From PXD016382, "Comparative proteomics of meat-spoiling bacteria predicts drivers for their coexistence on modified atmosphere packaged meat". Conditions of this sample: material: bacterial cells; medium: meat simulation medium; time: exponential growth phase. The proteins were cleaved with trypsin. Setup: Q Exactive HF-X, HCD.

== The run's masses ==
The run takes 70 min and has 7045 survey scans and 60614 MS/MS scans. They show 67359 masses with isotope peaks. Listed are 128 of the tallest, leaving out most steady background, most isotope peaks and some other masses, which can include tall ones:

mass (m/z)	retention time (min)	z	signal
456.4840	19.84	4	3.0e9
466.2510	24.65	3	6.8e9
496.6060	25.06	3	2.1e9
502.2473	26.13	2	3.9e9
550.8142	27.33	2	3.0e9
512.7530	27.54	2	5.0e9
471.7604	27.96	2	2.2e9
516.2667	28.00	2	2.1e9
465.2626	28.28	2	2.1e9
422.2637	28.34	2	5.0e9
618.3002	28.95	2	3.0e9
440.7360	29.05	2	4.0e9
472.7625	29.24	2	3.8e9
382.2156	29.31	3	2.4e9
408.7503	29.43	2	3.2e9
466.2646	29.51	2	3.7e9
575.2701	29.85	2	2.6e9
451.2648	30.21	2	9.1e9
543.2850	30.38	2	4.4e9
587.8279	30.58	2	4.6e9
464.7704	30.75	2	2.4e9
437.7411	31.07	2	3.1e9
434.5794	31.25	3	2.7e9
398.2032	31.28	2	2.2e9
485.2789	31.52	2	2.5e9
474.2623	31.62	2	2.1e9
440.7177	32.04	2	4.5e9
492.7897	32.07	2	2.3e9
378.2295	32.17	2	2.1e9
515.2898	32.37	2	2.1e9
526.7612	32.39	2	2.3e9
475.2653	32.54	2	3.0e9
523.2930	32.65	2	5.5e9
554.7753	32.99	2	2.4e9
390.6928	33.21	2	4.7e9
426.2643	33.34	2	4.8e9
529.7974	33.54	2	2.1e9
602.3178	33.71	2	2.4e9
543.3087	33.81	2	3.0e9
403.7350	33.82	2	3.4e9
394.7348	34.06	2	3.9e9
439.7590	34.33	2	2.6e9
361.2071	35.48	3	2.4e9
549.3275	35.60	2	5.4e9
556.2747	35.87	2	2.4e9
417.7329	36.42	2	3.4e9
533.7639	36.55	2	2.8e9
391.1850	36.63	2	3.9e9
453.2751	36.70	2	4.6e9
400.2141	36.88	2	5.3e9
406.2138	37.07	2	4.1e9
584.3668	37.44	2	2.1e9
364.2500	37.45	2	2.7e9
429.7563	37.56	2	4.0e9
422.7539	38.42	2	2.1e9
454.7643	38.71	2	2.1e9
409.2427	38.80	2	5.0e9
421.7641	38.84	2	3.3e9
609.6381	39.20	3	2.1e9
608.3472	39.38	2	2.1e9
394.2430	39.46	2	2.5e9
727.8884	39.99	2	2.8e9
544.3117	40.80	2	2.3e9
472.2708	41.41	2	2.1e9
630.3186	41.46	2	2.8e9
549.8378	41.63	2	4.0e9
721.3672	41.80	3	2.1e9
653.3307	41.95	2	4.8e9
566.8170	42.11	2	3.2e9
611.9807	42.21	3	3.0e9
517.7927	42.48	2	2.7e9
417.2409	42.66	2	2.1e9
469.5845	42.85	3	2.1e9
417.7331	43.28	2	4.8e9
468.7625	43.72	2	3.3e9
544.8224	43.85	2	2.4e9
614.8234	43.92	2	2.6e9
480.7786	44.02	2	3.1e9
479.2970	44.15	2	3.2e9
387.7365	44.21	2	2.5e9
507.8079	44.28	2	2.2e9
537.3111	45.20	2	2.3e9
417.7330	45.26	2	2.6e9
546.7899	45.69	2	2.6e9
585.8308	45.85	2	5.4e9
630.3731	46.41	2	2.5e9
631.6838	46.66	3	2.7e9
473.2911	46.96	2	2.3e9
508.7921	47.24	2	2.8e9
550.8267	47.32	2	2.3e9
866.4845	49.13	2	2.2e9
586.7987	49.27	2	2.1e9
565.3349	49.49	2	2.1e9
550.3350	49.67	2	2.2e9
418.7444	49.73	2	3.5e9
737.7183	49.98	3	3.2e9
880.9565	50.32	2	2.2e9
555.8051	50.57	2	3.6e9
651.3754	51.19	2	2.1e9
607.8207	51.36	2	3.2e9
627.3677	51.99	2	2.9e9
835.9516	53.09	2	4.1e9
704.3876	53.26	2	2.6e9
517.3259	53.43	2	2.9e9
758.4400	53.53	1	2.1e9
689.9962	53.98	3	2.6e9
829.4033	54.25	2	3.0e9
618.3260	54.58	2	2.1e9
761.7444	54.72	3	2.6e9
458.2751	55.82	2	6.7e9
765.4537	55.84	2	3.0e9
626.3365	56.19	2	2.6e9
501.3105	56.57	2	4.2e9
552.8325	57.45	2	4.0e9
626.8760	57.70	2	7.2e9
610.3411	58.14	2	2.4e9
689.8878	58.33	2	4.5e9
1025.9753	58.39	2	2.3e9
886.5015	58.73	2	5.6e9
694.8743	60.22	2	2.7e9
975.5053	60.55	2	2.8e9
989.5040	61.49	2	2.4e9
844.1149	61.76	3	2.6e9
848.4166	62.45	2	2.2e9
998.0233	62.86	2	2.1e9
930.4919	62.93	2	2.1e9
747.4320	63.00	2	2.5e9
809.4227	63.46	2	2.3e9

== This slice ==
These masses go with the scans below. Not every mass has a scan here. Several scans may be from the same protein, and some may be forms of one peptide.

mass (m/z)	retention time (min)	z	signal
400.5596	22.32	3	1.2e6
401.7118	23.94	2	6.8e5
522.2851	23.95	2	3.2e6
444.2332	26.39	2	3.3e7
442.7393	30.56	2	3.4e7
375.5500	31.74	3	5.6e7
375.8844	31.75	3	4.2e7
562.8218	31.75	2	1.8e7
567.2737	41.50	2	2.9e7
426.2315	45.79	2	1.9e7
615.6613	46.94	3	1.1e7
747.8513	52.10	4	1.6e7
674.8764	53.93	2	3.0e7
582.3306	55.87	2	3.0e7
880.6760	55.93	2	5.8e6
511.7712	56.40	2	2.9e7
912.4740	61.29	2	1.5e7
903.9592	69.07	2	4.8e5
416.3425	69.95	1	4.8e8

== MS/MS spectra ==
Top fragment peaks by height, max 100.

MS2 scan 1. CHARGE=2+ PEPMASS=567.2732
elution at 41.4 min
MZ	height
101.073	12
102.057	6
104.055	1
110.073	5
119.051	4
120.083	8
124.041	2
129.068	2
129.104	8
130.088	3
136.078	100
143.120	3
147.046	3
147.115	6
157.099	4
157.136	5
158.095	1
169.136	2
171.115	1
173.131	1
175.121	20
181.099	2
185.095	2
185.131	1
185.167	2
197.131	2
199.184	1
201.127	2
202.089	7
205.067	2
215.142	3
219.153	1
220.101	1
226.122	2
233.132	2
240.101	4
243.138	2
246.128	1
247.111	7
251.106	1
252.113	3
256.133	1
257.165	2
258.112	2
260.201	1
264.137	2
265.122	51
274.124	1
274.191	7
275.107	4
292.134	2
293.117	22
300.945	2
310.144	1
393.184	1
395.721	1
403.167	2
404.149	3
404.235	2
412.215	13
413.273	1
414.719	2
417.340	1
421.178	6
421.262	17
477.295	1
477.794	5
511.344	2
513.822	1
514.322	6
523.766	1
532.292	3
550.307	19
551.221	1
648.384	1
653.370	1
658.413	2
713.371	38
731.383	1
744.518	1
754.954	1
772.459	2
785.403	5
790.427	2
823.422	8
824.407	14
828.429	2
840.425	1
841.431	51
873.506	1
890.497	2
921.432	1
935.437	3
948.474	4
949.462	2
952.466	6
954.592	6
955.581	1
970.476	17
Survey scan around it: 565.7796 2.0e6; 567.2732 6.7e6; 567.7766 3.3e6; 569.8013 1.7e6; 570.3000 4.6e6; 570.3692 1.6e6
Suggested sequence: YEQYEFVR
How sure: 99%
Source protein: CDP-glycerol:poly(Glycerophosphate) glycerophosphotransferase (C122C_1347, A0ABM9V7V1)
Marked peaks:
136.08 → imm(Y)
265.12 → a(2)
841.43 → y(6)
713.37 → y(5)
293.12 → b(2)
175.12 → y(1)
550.31 → y(4)
421.26 → y(3)
970.48 → y(7)
824.41 → y(6)-NH3
412.22 → y(6)-H2O²⁺
101.07 → imm(Q)
120.08 → imm(F)
823.42 → y(6)-H2O
274.19 → y(2)
952.47 → y(7)-H2O
421.18 → b(3)
102.06 → imm(E)
240.10 → EQ-H2O internal
275.11 → b(2)-H2O
404.15 → b(3)-NH3
532.29 → y(4)-H2O
258.11 → EQ internal
292.13 → QY internal
404.24 → y(3)-NH3
403.17 → b(3)-H2O
264.14 → QY-CO internal
257.17 → y(2)-NH3
158.10 → y(1)-NH3
393.18 → a(3)

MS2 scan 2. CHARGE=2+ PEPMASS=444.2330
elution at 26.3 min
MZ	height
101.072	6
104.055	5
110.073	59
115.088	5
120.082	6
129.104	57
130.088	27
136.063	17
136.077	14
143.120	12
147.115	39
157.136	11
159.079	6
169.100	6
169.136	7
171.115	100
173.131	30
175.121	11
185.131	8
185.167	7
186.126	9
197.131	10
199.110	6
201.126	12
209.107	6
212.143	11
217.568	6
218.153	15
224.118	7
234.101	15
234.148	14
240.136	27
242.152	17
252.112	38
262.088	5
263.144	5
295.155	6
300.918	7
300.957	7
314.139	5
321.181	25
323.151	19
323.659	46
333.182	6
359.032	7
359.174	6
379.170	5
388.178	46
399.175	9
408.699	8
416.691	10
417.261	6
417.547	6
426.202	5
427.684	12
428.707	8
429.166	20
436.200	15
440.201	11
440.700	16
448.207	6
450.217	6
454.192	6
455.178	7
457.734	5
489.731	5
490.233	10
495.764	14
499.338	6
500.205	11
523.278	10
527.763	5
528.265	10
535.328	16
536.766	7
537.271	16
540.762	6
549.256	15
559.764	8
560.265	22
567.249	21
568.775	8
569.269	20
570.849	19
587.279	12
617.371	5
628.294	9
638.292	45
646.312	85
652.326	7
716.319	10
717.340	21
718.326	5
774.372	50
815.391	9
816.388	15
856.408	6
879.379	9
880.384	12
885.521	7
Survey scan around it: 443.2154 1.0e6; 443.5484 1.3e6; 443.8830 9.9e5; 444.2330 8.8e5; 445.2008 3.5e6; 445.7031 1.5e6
Suggested sequence: LGAPTDDAK
How sure: 99%
Source protein: CDP-glycerol:poly(Glycerophosphate) glycerophosphotransferase (C122C_1347, A0ABM9V7V1)
Marked peaks:
171.12 → b(2)
646.31 → y(6)
129.10 → y(1)-H2O
774.37 → y(8)
323.66 → y(6)²⁺
147.12 → y(1)
130.09 → y(1)-NH3
717.34 → y(7)
429.17 → PTDD internal
242.15 → b(3)
537.27 → b(6)-H2O
218.15 → y(2)
549.26 → y(5)
201.13 → y(2)-NH3
143.12 → a(2)
500.21 → PTDDA internal
628.29 → y(6)-H2O
359.17 → y(7)²⁺
333.18 → y(3)
448.21 → y(4)
379.17 → y(8)-NH3²⁺
314.14 → PTD internal

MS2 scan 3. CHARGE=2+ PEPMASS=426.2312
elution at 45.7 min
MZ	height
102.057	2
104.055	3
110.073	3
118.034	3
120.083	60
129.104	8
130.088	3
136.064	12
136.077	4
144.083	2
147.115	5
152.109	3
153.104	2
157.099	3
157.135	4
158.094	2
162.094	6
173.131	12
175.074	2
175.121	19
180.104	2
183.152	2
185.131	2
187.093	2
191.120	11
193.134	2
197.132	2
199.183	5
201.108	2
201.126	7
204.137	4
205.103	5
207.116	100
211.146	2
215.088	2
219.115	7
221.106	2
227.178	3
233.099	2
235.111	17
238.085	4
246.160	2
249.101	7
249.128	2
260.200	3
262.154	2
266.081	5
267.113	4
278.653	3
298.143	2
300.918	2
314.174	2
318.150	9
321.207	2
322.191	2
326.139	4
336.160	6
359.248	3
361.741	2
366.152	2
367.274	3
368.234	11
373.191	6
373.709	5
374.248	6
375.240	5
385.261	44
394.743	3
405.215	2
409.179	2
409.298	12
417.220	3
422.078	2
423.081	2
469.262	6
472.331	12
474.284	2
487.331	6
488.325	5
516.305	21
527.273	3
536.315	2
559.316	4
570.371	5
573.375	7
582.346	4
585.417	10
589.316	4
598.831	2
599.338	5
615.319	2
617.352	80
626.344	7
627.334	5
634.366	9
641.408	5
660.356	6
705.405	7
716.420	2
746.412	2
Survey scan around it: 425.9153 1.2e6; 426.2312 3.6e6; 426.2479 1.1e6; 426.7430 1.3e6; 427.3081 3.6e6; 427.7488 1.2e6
Suggested sequence: SFTMPLR
How sure: 85%
Source protein: CDP-glycerol:poly(Glycerophosphate) glycerophosphotransferase (C122C_1347, A0ABM9V7V1)
Marked peaks:
207.12 → a(2)
617.35 → y(5)
120.08 → imm(F)
385.26 → y(3)
516.31 → y(4)
175.12 → y(1)
235.11 → b(2)
368.23 → y(3)-NH3
318.15 → b(3)-H2O
336.16 → b(3)
373.71 → y(6)-H2O²⁺
599.34 → y(5)-H2O
205.10 → TM-CO internal
104.06 → imm(M)
211.15 → PL internal
158.09 → y(1)-NH3
183.15 → PL-CO internal
215.09 → TM-H2O internal
233.10 → TM internal
249.13 → FT internal
746.41 → y(6)-H2O
Probable co-eluting peptide: FAM[Oxidation]IGLGK, 2+, precursor 426.74. Ions: y(1) 147.12, y(2) 204.14, b(2) 219.12, b(3) 366.15, y(5) 487.33, y(6) 634.37, y(7) 705.41

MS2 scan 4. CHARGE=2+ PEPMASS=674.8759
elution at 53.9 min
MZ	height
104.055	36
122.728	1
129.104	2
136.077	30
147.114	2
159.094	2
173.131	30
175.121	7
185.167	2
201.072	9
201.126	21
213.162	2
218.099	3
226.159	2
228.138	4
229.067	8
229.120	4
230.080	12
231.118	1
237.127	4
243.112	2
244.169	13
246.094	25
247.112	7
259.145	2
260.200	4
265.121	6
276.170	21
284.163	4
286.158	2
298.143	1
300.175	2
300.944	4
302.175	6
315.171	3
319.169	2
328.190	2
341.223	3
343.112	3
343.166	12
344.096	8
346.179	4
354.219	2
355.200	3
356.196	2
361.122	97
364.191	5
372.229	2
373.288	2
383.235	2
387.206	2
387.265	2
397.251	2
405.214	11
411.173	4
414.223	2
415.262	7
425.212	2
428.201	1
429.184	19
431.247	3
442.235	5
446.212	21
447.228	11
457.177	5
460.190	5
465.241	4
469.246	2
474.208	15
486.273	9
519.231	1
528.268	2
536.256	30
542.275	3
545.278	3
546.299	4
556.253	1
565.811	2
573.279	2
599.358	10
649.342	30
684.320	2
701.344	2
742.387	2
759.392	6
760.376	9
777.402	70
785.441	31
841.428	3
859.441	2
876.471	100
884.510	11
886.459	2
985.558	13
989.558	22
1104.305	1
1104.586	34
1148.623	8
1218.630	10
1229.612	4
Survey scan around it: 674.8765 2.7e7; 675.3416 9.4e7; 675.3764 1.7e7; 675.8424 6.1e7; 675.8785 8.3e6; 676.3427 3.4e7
Suggested sequence: SLYTVWLNQPK
How sure: 99%
Source protein: CDP-glycerol:poly(Glycerophosphate) glycerophosphotransferase (C122C_1347, A0ABM9V7V1)
Marked peaks:
785.44 → y(6)
136.08 → imm(Y)
173.13 → a(2)
201.13 → b(2)
985.56 → y(8)
244.17 → y(2)
447.23 → b(4)-H2O
884.51 → y(7)
599.36 → y(5)
486.27 → y(4)
1148.62 → y(9)
364.19 → b(3)
346.18 → b(3)-H2O
546.30 → b(5)-H2O
465.24 → b(4)
355.20 → y(3)-NH3
542.28 → WLNQ internal
372.23 → y(3)
356.20 → LNQ internal
147.11 → y(1)
565.81 → y(9)-H2O²⁺
469.25 → y(4)-NH3
159.09 → imm(W)
129.10 → y(1)-H2O
354.22 → y(3)-H2O
226.16 → y(2)-H2O
387.21 → TVW internal

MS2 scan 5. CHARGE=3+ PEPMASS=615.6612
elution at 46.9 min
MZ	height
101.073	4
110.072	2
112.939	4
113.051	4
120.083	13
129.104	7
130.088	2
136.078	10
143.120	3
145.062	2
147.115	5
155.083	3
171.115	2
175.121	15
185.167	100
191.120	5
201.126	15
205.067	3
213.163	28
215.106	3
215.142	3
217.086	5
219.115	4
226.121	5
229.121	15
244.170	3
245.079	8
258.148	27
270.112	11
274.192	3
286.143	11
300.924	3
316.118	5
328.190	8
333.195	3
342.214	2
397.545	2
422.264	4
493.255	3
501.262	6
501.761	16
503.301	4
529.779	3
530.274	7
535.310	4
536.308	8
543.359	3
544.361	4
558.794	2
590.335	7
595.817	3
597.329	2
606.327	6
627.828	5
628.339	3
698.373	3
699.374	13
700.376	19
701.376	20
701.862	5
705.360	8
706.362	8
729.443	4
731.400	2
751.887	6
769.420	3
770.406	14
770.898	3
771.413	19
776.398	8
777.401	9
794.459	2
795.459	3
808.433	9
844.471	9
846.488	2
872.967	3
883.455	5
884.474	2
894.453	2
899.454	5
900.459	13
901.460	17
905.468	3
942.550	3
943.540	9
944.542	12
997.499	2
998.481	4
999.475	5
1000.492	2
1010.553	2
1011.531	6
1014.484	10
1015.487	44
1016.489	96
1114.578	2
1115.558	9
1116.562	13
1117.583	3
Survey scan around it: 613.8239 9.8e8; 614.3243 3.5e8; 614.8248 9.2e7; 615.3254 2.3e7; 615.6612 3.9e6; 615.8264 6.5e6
Suggested sequence: VELTFGADKLTNSYSAK via the M+1 peak
How sure: 85%
Source protein: CDP-glycerol:poly(Glycerophosphate) glycerophosphotransferase (C122C_1347, A0ABM9V7V1)
Marked peaks:
701.38 → b(7)-H2O M+1
700.38 → b(7)-H2O
229.12 → b(2)
201.13 → a(2)
770.41 → b(14)²⁺
120.08 → imm(F)
136.08 → imm(Y)
808.43 → y(15)²⁺
129.10 → y(1)-H2O
751.89 → y(14)²⁺
147.12 → y(1)
627.83 → y(12)²⁺
883.46 → y(8)
130.09 → y(1)-NH3

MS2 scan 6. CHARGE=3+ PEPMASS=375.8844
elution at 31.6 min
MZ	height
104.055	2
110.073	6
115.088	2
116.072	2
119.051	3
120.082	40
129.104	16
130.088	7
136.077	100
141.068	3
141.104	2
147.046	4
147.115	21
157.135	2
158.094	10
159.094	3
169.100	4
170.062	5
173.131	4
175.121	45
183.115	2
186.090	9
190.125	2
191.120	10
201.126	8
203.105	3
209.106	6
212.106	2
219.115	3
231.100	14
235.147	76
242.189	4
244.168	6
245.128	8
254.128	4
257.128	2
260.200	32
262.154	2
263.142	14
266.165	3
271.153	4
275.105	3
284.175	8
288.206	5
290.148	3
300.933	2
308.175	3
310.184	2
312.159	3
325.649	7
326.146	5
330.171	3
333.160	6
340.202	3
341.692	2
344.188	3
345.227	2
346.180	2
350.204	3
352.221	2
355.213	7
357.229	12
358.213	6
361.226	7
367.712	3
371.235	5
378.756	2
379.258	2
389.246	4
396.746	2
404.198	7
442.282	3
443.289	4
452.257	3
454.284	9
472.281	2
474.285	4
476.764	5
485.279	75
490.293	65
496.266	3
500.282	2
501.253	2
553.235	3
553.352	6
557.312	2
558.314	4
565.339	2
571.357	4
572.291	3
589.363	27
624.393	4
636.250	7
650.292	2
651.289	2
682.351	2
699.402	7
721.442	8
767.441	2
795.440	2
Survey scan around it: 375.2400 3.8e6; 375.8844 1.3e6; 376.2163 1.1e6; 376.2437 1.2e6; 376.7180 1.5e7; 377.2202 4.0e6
Suggested sequence: FANAPAVVAHK via the M+1 peak
How sure: 99%
Source protein: CDP-glycerol:poly(Glycerophosphate) glycerophosphotransferase (C122C_1347, A0ABM9V7V1)
Marked peaks:
120.08 → imm(F)
147.12 → y(1)
129.10 → y(1)-H2O
191.12 → a(2)
454.28 → y(4)
721.44 → y(7)
284.18 → y(2)
361.23 → y(7)²⁺
130.09 → y(1)-NH3
355.21 → y(3)
404.20 → b(4)
553.35 → y(5)
333.16 → b(3)
110.07 → imm(H)
624.39 → y(6)
219.12 → b(2)
266.17 → y(2)-H2O
572.29 → b(6)
501.25 → b(5)
396.75 → y(8)²⁺

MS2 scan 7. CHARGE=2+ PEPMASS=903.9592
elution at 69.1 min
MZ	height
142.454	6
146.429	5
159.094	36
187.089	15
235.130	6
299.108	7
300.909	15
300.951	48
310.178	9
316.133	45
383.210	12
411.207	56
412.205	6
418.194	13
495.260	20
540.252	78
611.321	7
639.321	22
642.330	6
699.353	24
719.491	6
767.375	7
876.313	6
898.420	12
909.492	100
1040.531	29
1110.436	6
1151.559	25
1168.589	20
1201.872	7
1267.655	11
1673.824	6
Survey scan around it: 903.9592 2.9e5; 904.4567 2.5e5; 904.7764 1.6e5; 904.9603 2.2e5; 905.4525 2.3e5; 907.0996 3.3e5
Suggested sequence: [Gln->pyro-Glu]-QLWEVQMPLGFGQYK
How sure: 99%
Source protein: CDP-glycerol:poly(Glycerophosphate) glycerophosphotransferase (C122C_1347, A0ABM9V7V1)
Marked peaks:
909.49 → y(8)
540.25 → b(4)
411.21 → b(3)
316.13 → WE internal
159.09 → imm(W)
1040.53 → y(9)
1151.56 → y(10)-NH3
699.35 → y(6)
639.32 → b(5)
495.26 → y(4)
1168.59 → y(10)
898.42 → b(7)
383.21 → a(3)
1267.66 → y(11)
310.18 → y(2)
611.32 → a(5)
767.38 → b(6)
642.33 → y(5)

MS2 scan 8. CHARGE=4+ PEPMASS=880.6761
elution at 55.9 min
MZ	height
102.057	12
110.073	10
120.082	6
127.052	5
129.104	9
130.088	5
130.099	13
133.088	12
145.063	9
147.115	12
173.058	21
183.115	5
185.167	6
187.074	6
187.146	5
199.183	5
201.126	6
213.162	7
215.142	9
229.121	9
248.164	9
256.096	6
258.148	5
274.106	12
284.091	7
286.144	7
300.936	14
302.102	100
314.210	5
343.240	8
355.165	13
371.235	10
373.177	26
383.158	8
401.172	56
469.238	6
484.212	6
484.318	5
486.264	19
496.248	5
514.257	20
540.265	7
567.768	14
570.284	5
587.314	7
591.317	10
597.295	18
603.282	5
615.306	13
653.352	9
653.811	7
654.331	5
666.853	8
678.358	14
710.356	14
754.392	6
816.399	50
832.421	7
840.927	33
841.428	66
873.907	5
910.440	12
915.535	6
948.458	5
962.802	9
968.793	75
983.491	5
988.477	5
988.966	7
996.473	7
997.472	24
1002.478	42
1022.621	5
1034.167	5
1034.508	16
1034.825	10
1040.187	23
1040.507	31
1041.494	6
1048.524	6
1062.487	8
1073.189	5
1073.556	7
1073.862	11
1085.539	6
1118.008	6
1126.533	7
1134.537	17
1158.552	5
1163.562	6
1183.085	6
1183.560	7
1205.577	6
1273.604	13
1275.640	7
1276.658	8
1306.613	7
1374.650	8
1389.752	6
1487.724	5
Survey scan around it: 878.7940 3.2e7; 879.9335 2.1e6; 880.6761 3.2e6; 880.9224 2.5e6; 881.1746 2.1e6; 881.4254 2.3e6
Suggested sequence: N[Deamidated]GEVLTPFTGHIQFTEDPDITAHSGFDNTQTK via the M+1 peak
How sure: 90%
Source protein: CDP-glycerol:poly(Glycerophosphate) glycerophosphotransferase (C122C_1347, A0ABM9V7V1)
Marked peaks:
302.10 → b(3)
968.79 → y(26)³⁺
841.43 → b(8)-H2O
401.17 → b(4)
816.40 → y(15)²⁺
1002.48 → y(27)³⁺
373.18 → a(4)
997.47 → y(9)
1040.19 → y(28)³⁺
173.06 → b(2)
514.26 → b(5)
486.26 → a(5)
597.30 → b(6)-H2O
1134.54 → y(10)
710.36 → y(13)²⁺
567.77 → y(10)²⁺
615.31 → b(6)
910.44 → y(8)
274.11 → a(3)
102.06 → imm(E)
147.12 → y(1)
591.32 → y(5)
110.07 → imm(H)
248.16 → y(2)
653.35 → PFTGHI internal
215.14 → LT internal
145.06 → a(2)
129.10 → y(1)-H2O
229.12 → EV internal
383.16 → b(4)-H2O
1062.49 → y(19)²⁺
284.09 → b(3)-H2O
587.31 → a(6)
1306.61 → y(12)
988.97 → y(18)²⁺
1126.53 → y(20)²⁺
286.14 → GEV internal
653.81 → y(12)²⁺
213.16 → VL internal
540.27 → PFTGH internal
1118.01 → y(20)-NH3²⁺
1041.49 → b(19)-H2O²⁺
201.13 → EV-CO internal
1205.58 → y(11)
185.17 → VL-CO internal
120.08 → imm(F)
187.07 → GE internal
187.15 → LT-CO internal
873.91 → y(16)²⁺
130.09 → y(1)-NH3
603.28 → y(11)²⁺
1073.19 → y(29)³⁺
314.21 → VLT internal
496.25 → b(5)-H2O

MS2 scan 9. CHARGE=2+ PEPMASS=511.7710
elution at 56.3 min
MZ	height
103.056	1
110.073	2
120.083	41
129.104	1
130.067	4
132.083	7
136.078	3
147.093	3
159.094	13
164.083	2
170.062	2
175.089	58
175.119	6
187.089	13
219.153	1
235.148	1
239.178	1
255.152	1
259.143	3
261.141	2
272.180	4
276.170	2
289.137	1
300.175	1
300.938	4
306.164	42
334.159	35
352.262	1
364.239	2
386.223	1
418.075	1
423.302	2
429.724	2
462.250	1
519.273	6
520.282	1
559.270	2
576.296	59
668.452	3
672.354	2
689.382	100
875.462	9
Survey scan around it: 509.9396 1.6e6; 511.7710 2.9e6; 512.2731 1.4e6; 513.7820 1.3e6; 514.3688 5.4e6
Suggested sequence: FWLGGWTR
How sure: 99%
Source protein: CDP-glycerol:poly(Glycerophosphate) glycerophosphotransferase (C122C_1347, A0ABM9V7V1)
Marked peaks:
689.38 → y(6)
576.30 → y(5)
306.16 → a(2)
120.08 → imm(F)
334.16 → b(2)
159.09 → imm(W)
875.46 → y(7)
519.27 → y(4)
175.12 → y(1)
272.18 → WL-CO internal
259.14 → y(2)-NH3
672.35 → y(6)-NH3
429.72 → y(7)-NH3²⁺
559.27 → y(5)-NH3
276.17 → y(2)
300.18 → WL internal
462.25 → y(3)

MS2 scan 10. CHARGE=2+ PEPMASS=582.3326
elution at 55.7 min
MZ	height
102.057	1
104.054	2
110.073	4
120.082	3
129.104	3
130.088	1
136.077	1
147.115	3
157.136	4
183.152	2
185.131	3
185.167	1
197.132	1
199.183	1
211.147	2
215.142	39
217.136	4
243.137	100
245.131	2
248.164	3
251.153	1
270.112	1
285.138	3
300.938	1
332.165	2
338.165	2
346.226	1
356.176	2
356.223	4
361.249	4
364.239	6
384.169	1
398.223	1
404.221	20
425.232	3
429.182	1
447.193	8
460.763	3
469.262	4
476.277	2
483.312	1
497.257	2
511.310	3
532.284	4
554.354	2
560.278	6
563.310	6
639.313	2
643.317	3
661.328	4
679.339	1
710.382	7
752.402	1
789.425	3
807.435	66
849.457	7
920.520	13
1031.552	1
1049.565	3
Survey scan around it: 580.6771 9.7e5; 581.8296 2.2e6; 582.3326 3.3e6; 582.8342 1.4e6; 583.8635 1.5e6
Suggested sequence: IEIPFSDLTK via the M+1 peak
How sure: 99%
Source protein: CDP-glycerol:poly(Glycerophosphate) glycerophosphotransferase (C122C_1347, A0ABM9V7V1)
Marked peaks:
243.14 → b(2)
807.44 → y(7)
215.14 → a(2)
404.22 → y(7)²⁺
920.52 → y(8)
447.19 → PFSD internal
710.38 → y(6)
560.28 → PFSDL internal
563.31 → y(5)
661.33 → PFSDLT internal
361.25 → y(3)
217.14 → PF-CO internal
356.22 → b(3)
1049.57 → y(9)
789.43 → y(7)-H2O
129.10 → y(1)-H2O
147.12 → y(1)
120.08 → imm(F)
460.76 → y(8)²⁺
248.16 → y(2)
245.13 → PF internal
476.28 → y(4)
183.15 → IP-CO internal
211.15 → IP internal
332.17 → PFS internal
102.06 → imm(E)
130.09 → y(1)-NH3
1031.55 → y(9)-H2O

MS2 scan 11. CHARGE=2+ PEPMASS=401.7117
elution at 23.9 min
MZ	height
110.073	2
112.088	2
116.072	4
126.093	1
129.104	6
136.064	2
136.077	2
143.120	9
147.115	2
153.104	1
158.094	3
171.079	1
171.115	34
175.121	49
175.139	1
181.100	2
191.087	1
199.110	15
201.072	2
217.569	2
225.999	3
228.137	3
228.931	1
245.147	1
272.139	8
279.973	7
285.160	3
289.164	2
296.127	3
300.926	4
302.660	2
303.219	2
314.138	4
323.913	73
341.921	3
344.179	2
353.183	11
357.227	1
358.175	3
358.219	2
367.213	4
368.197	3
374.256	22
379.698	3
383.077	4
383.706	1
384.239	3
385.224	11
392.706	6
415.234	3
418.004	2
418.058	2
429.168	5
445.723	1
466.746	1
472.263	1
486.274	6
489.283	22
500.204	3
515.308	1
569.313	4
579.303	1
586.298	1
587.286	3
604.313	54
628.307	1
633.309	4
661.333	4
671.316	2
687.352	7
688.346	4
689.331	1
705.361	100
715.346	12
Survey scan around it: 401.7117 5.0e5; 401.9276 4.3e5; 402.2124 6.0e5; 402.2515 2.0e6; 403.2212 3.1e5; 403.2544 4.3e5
Suggested sequence: PTDDAKR
How sure: 99%
Source protein: CDP-glycerol:poly(Glycerophosphate) glycerophosphotransferase (C122C_1347, A0ABM9V7V1)
Marked peaks:
705.36 → y(6)
604.31 → y(5)
175.12 → y(1)
171.12 → a(2)
489.28 → y(4)
374.26 → y(3)
199.11 → b(2)
353.18 → y(6)²⁺
687.35 → y(6)-H2O
392.71 → parent-H2O²⁺
429.17 → b(4)
314.14 → b(3)
158.09 → y(1)-NH3
500.20 → b(5)
296.13 → b(3)-H2O
587.29 → y(5)-NH3
302.66 → y(5)²⁺
112.09 → imm(R-NH3)
303.22 → y(2)
181.10 → b(2)-H2O
344.18 → y(6)-H2O²⁺
586.30 → y(5)-H2O
628.31 → b(6)
357.23 → y(3)-NH3
245.15 → y(4)²⁺

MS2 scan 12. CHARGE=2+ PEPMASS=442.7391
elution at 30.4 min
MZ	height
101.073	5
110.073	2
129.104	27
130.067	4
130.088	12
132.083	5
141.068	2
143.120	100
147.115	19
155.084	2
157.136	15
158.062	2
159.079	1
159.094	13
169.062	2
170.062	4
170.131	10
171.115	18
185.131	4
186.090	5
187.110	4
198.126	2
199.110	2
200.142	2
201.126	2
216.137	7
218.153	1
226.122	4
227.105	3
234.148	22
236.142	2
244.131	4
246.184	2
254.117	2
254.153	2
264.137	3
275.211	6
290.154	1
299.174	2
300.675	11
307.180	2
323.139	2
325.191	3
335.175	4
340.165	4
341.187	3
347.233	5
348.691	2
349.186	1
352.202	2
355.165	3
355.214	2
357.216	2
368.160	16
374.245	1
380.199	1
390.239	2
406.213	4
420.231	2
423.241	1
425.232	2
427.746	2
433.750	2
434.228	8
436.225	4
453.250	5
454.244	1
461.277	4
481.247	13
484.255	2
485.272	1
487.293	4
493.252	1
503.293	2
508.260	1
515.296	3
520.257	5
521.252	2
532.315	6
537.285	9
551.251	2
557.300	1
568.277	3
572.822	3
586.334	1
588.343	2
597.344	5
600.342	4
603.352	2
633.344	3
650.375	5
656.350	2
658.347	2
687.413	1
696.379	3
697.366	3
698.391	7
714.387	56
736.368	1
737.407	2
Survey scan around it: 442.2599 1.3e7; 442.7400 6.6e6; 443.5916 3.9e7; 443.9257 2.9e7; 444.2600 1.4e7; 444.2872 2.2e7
Suggested sequence: WTIEHAK
How sure: 90%
Source protein: CDP-glycerol:poly(Glycerophosphate) glycerophosphotransferase (C122C_1347, A0ABM9V7V1)
Marked peaks:
129.10 → y(1)-H2O
147.12 → y(1)
159.09 → imm(W)
130.09 → y(1)-NH3
434.23 → parent-NH3²⁺
698.39 → y(6)
597.34 → y(5)
341.19 → y(6)-NH3²⁺
299.17 → y(5)²⁺
355.21 → y(3)
110.07 → imm(H)
200.14 → y(2)-H2O
484.26 → y(4)
201.13 → y(2)-NH3
218.15 → y(2)

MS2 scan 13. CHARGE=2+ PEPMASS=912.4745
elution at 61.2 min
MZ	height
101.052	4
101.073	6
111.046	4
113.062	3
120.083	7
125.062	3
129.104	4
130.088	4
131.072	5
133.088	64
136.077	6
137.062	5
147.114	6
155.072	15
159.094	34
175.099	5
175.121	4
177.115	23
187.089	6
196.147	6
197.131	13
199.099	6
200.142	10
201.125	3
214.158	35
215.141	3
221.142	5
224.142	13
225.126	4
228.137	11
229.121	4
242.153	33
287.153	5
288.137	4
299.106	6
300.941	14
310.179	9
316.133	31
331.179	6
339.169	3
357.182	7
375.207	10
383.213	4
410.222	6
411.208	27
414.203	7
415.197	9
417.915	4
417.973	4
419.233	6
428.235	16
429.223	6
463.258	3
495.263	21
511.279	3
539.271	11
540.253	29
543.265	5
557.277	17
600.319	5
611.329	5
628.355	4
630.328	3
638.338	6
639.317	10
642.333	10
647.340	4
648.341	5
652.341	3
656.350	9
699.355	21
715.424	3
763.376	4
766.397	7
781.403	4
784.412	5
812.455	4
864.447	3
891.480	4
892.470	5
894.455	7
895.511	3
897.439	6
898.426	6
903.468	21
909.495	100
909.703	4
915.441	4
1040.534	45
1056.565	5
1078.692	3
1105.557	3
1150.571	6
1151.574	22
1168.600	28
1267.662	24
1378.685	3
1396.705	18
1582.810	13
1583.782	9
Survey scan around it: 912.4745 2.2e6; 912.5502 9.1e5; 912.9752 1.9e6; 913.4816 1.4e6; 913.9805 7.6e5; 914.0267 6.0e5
Compared with scan 7, this peptide measures about 17.03 Da heavier. Recurring here: that scan's y(2), y(4), y(5), y(6), y(8), y(9), y(10) and y(11). Moved by the same mass: that scan's b(3) to 428.24, b(4) to 557.28, b(5) to 656.35, b(6) to 784.41, b(7) to 915.44.
Suggested sequence: QLWEVQMPLGFGQYK
How sure: 99%
Source protein: CDP-glycerol:poly(Glycerophosphate) glycerophosphotransferase (C122C_1347, A0ABM9V7V1)
Marked peaks:
909.50 → y(8)
1040.53 → y(9)
214.16 → a(2)
159.09 → imm(W)
242.15 → b(2)
316.13 → WE internal
540.25 → b(4)-NH3
1168.60 → y(10)
411.21 → b(3)-NH3
1267.66 → y(11)
1151.57 → y(10)-NH3
495.26 → y(4)
903.47 → parent-H2O²⁺
699.36 → y(6)
1396.71 → y(12)
557.28 → b(4)
428.24 → b(3)
224.14 → b(2)-H2O
1582.81 → y(13)
539.27 → b(4)-H2O
228.14 → VQ internal
642.33 → y(5)
200.14 → VQ-CO internal
375.21 → LGFG internal
639.32 → b(5)-NH3
310.18 → y(2)
656.35 → b(5)
766.40 → b(6)-H2O
120.08 → imm(F)
357.18 → EVQ internal
136.08 → imm(Y)
638.34 → b(5)-H2O
897.44 → b(7)-H2O
147.11 → y(1)
410.22 → b(3)-H2O
101.07 → a(1)
898.43 → b(7)-NH3
784.41 → b(6)
600.32 → PLGFGQ internal
892.47 → y(8)-NH3
543.27 → WEVQ internal
288.14 → WE-CO internal
915.44 → b(7)
130.09 → y(1)-NH3
129.10 → y(1)-H2O
225.13 → b(2)-NH3
628.36 → a(5)
229.12 → EV internal
201.13 → EV-CO internal
1378.69 → y(12)-H2O
339.17 → EVQ-H2O internal

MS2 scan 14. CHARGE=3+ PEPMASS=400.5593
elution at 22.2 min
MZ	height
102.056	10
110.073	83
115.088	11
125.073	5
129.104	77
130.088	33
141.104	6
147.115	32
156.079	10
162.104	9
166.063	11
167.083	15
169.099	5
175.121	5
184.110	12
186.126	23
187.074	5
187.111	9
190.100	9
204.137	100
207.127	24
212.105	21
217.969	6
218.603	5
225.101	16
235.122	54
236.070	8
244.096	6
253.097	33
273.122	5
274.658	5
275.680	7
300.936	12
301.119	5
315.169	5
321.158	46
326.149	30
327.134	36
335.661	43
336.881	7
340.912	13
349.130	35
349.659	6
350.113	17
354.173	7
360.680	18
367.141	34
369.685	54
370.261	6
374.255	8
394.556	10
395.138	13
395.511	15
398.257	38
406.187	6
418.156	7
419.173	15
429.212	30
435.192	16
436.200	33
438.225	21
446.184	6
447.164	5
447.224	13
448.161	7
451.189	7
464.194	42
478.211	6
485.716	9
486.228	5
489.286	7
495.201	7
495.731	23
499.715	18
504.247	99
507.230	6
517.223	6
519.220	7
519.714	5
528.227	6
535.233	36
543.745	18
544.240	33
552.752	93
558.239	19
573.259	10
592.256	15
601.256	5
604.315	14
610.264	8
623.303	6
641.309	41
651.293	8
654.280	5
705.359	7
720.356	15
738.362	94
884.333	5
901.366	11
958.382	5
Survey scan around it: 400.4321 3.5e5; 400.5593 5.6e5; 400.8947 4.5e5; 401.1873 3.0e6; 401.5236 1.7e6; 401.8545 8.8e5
Relative to scan 11, the neutral mass is about 397.25 Da heavier. Recurring here: that scan's y(1), y(3), y(4), y(5) and y(6).
Suggested sequence: RLGAPTDDAKR
How sure: 70%
Source protein: CDP-glycerol:poly(Glycerophosphate) glycerophosphotransferase (C122C_1347, A0ABM9V7V1), if the peptide is right
Marked peaks:
398.26 → b(4)
604.32 → y(5)
394.56 → parent-H2O³⁺
374.26 → y(3)
705.36 → y(6)
489.29 → y(4)
370.26 → a(4)
175.12 → y(1)

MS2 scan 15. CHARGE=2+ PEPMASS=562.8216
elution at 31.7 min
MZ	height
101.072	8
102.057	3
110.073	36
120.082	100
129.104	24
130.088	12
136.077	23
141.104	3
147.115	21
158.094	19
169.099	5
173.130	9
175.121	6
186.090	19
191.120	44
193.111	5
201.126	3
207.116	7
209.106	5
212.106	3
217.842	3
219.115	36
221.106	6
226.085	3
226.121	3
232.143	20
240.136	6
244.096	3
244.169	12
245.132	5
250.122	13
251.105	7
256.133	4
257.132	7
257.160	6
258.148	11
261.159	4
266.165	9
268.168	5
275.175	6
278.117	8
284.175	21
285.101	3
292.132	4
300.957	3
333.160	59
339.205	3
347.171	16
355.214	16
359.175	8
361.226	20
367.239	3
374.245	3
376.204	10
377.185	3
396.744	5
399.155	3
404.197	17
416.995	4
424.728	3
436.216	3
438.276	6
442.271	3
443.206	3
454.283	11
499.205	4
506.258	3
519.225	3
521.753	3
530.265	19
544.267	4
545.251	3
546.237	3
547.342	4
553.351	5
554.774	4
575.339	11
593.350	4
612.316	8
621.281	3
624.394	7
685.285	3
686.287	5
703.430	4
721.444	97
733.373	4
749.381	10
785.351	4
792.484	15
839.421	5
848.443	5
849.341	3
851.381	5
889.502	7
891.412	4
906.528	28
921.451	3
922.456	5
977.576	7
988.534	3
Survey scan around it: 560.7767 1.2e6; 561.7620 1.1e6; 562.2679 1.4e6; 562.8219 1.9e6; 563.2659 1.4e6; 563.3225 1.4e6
Suggested sequence: FANAPAVVAHK
How sure: 99%
Source protein: CDP-glycerol:poly(Glycerophosphate) glycerophosphotransferase (C122C_1347, A0ABM9V7V1)
Marked peaks:
120.08 → imm(F)
721.44 → y(7)
333.16 → b(3)
191.12 → a(2)
219.12 → b(2)
110.07 → imm(H)
906.53 → y(9)
129.10 → y(1)-H2O
147.12 → y(1)
284.18 → y(2)
361.23 → y(7)²⁺
158.09 → AN-CO internal
186.09 → AN internal
404.20 → b(4)
355.21 → y(3)
792.48 → y(8)
130.09 → y(1)-NH3
575.34 → PAVVAH internal
454.28 → y(4)
376.20 → a(4)
266.17 → y(2)-H2O
624.39 → y(6)
889.50 → y(9)-NH3
438.28 → PAVVA internal
240.14 → APA internal
169.10 → AP internal
553.35 → y(5)
209.11 → AH internal
396.74 → y(8)²⁺
268.17 → PAV internal
367.24 → PAVV internal
339.21 → APAV internal
141.10 → AP-CO internal

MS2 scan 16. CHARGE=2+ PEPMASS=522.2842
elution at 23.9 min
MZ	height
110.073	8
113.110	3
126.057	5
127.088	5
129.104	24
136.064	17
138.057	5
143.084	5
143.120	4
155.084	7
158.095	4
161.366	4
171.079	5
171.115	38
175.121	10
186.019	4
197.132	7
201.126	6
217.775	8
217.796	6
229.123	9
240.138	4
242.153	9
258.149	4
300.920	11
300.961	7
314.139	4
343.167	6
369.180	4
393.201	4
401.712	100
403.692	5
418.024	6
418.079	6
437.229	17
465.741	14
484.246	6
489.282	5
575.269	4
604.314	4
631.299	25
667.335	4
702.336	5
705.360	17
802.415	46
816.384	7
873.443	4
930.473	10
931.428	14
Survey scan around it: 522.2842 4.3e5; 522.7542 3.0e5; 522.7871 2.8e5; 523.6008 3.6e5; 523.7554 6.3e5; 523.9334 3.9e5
Relative to scan 2, this peptide measures about 156.10 Da heavier. Recurring here: scan 2's b(2) and b(3). Shifted by that mass, divided by the ion's charge: scan 2's y(3) to 489.28 (y(4) here), y(4) to 604.31 (y(5) here), y(5) to 705.36 (y(6) here), y(6) to 802.42 (y(7) here), y(6)²⁺ to 401.71 (y(7)²⁺ here).
Suggested sequence: LGAPTDDAKR
How sure: 99%
Source protein: CDP-glycerol:poly(Glycerophosphate) glycerophosphotransferase (C122C_1347, A0ABM9V7V1)
Marked peaks:
401.71 → y(7)²⁺
802.42 → y(7)
171.12 → b(2)
437.23 → y(8)²⁺
705.36 → y(6)
465.74 → y(9)²⁺
930.47 → y(9)
175.12 → y(1)
242.15 → b(3)
489.28 → y(4)
143.12 → a(2)
393.20 → y(7)-NH3²⁺
604.31 → y(5)
314.14 → PTD internal
158.10 → y(1)-NH3

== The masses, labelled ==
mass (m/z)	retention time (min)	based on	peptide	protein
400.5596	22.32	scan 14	RLGAPTDDAKR (uncertain)	CDP-glycerol:poly(Glycerophosphate) glycerophosphotransferase (A0ABM9V7V1), if the peptide is right
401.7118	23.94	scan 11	PTDDAKR	CDP-glycerol:poly(Glycerophosphate) glycerophosphotransferase (A0ABM9V7V1)
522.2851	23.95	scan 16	LGAPTDDAKR	CDP-glycerol:poly(Glycerophosphate) glycerophosphotransferase (A0ABM9V7V1)
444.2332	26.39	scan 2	LGAPTDDAK	CDP-glycerol:poly(Glycerophosphate) glycerophosphotransferase (A0ABM9V7V1)
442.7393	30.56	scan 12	WTIEHAK	CDP-glycerol:poly(Glycerophosphate) glycerophosphotransferase (A0ABM9V7V1)
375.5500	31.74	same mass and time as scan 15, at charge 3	FANAPAVVAHK	CDP-glycerol:poly(Glycerophosphate) glycerophosphotransferase (A0ABM9V7V1)
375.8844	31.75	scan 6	FANAPAVVAHK via the M+1 peak	CDP-glycerol:poly(Glycerophosphate) glycerophosphotransferase (A0ABM9V7V1)
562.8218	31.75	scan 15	FANAPAVVAHK	CDP-glycerol:poly(Glycerophosphate) glycerophosphotransferase (A0ABM9V7V1)
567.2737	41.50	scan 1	YEQYEFVR	CDP-glycerol:poly(Glycerophosphate) glycerophosphotransferase (A0ABM9V7V1)
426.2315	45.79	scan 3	SFTMPLR	CDP-glycerol:poly(Glycerophosphate) glycerophosphotransferase (A0ABM9V7V1)
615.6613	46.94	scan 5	VELTFGADKLTNSYSAK via the M+1 peak	CDP-glycerol:poly(Glycerophosphate) glycerophosphotransferase (A0ABM9V7V1)
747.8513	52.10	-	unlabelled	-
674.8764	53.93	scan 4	SLYTVWLNQPK	CDP-glycerol:poly(Glycerophosphate) glycerophosphotransferase (A0ABM9V7V1)
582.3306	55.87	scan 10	IEIPFSDLTK via the M+1 peak	CDP-glycerol:poly(Glycerophosphate) glycerophosphotransferase (A0ABM9V7V1)
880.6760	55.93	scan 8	N[Deamidated]GEVLTPFTGHIQFTEDPDITAHSGFDNTQTK via the M+1 peak	CDP-glycerol:poly(Glycerophosphate) glycerophosphotransferase (A0ABM9V7V1)
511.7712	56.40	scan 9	FWLGGWTR	CDP-glycerol:poly(Glycerophosphate) glycerophosphotransferase (A0ABM9V7V1)
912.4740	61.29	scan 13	QLWEVQMPLGFGQYK	CDP-glycerol:poly(Glycerophosphate) glycerophosphotransferase (A0ABM9V7V1)
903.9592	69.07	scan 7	[Gln->pyro-Glu]-QLWEVQMPLGFGQYK	CDP-glycerol:poly(Glycerophosphate) glycerophosphotransferase (A0ABM9V7V1)
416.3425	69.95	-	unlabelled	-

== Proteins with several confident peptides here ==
- Scans 1, 2, 3, 4, 5, 6, 7, 8, 9, 10, 11, 12, 13, 15 and 16: 13 peptides of CDP-glycerol:poly(Glycerophosphate) glycerophosphotransferase (C122C_1347, A0ABM9V7V1). These scans cover residues 335-345, 436-467, 482-491, 549-559, 567-573, 606-615, 628-635, 686-693, 698-714, 724-738 and 756-762 of its 1182 residues. Scan 14 may belong here too.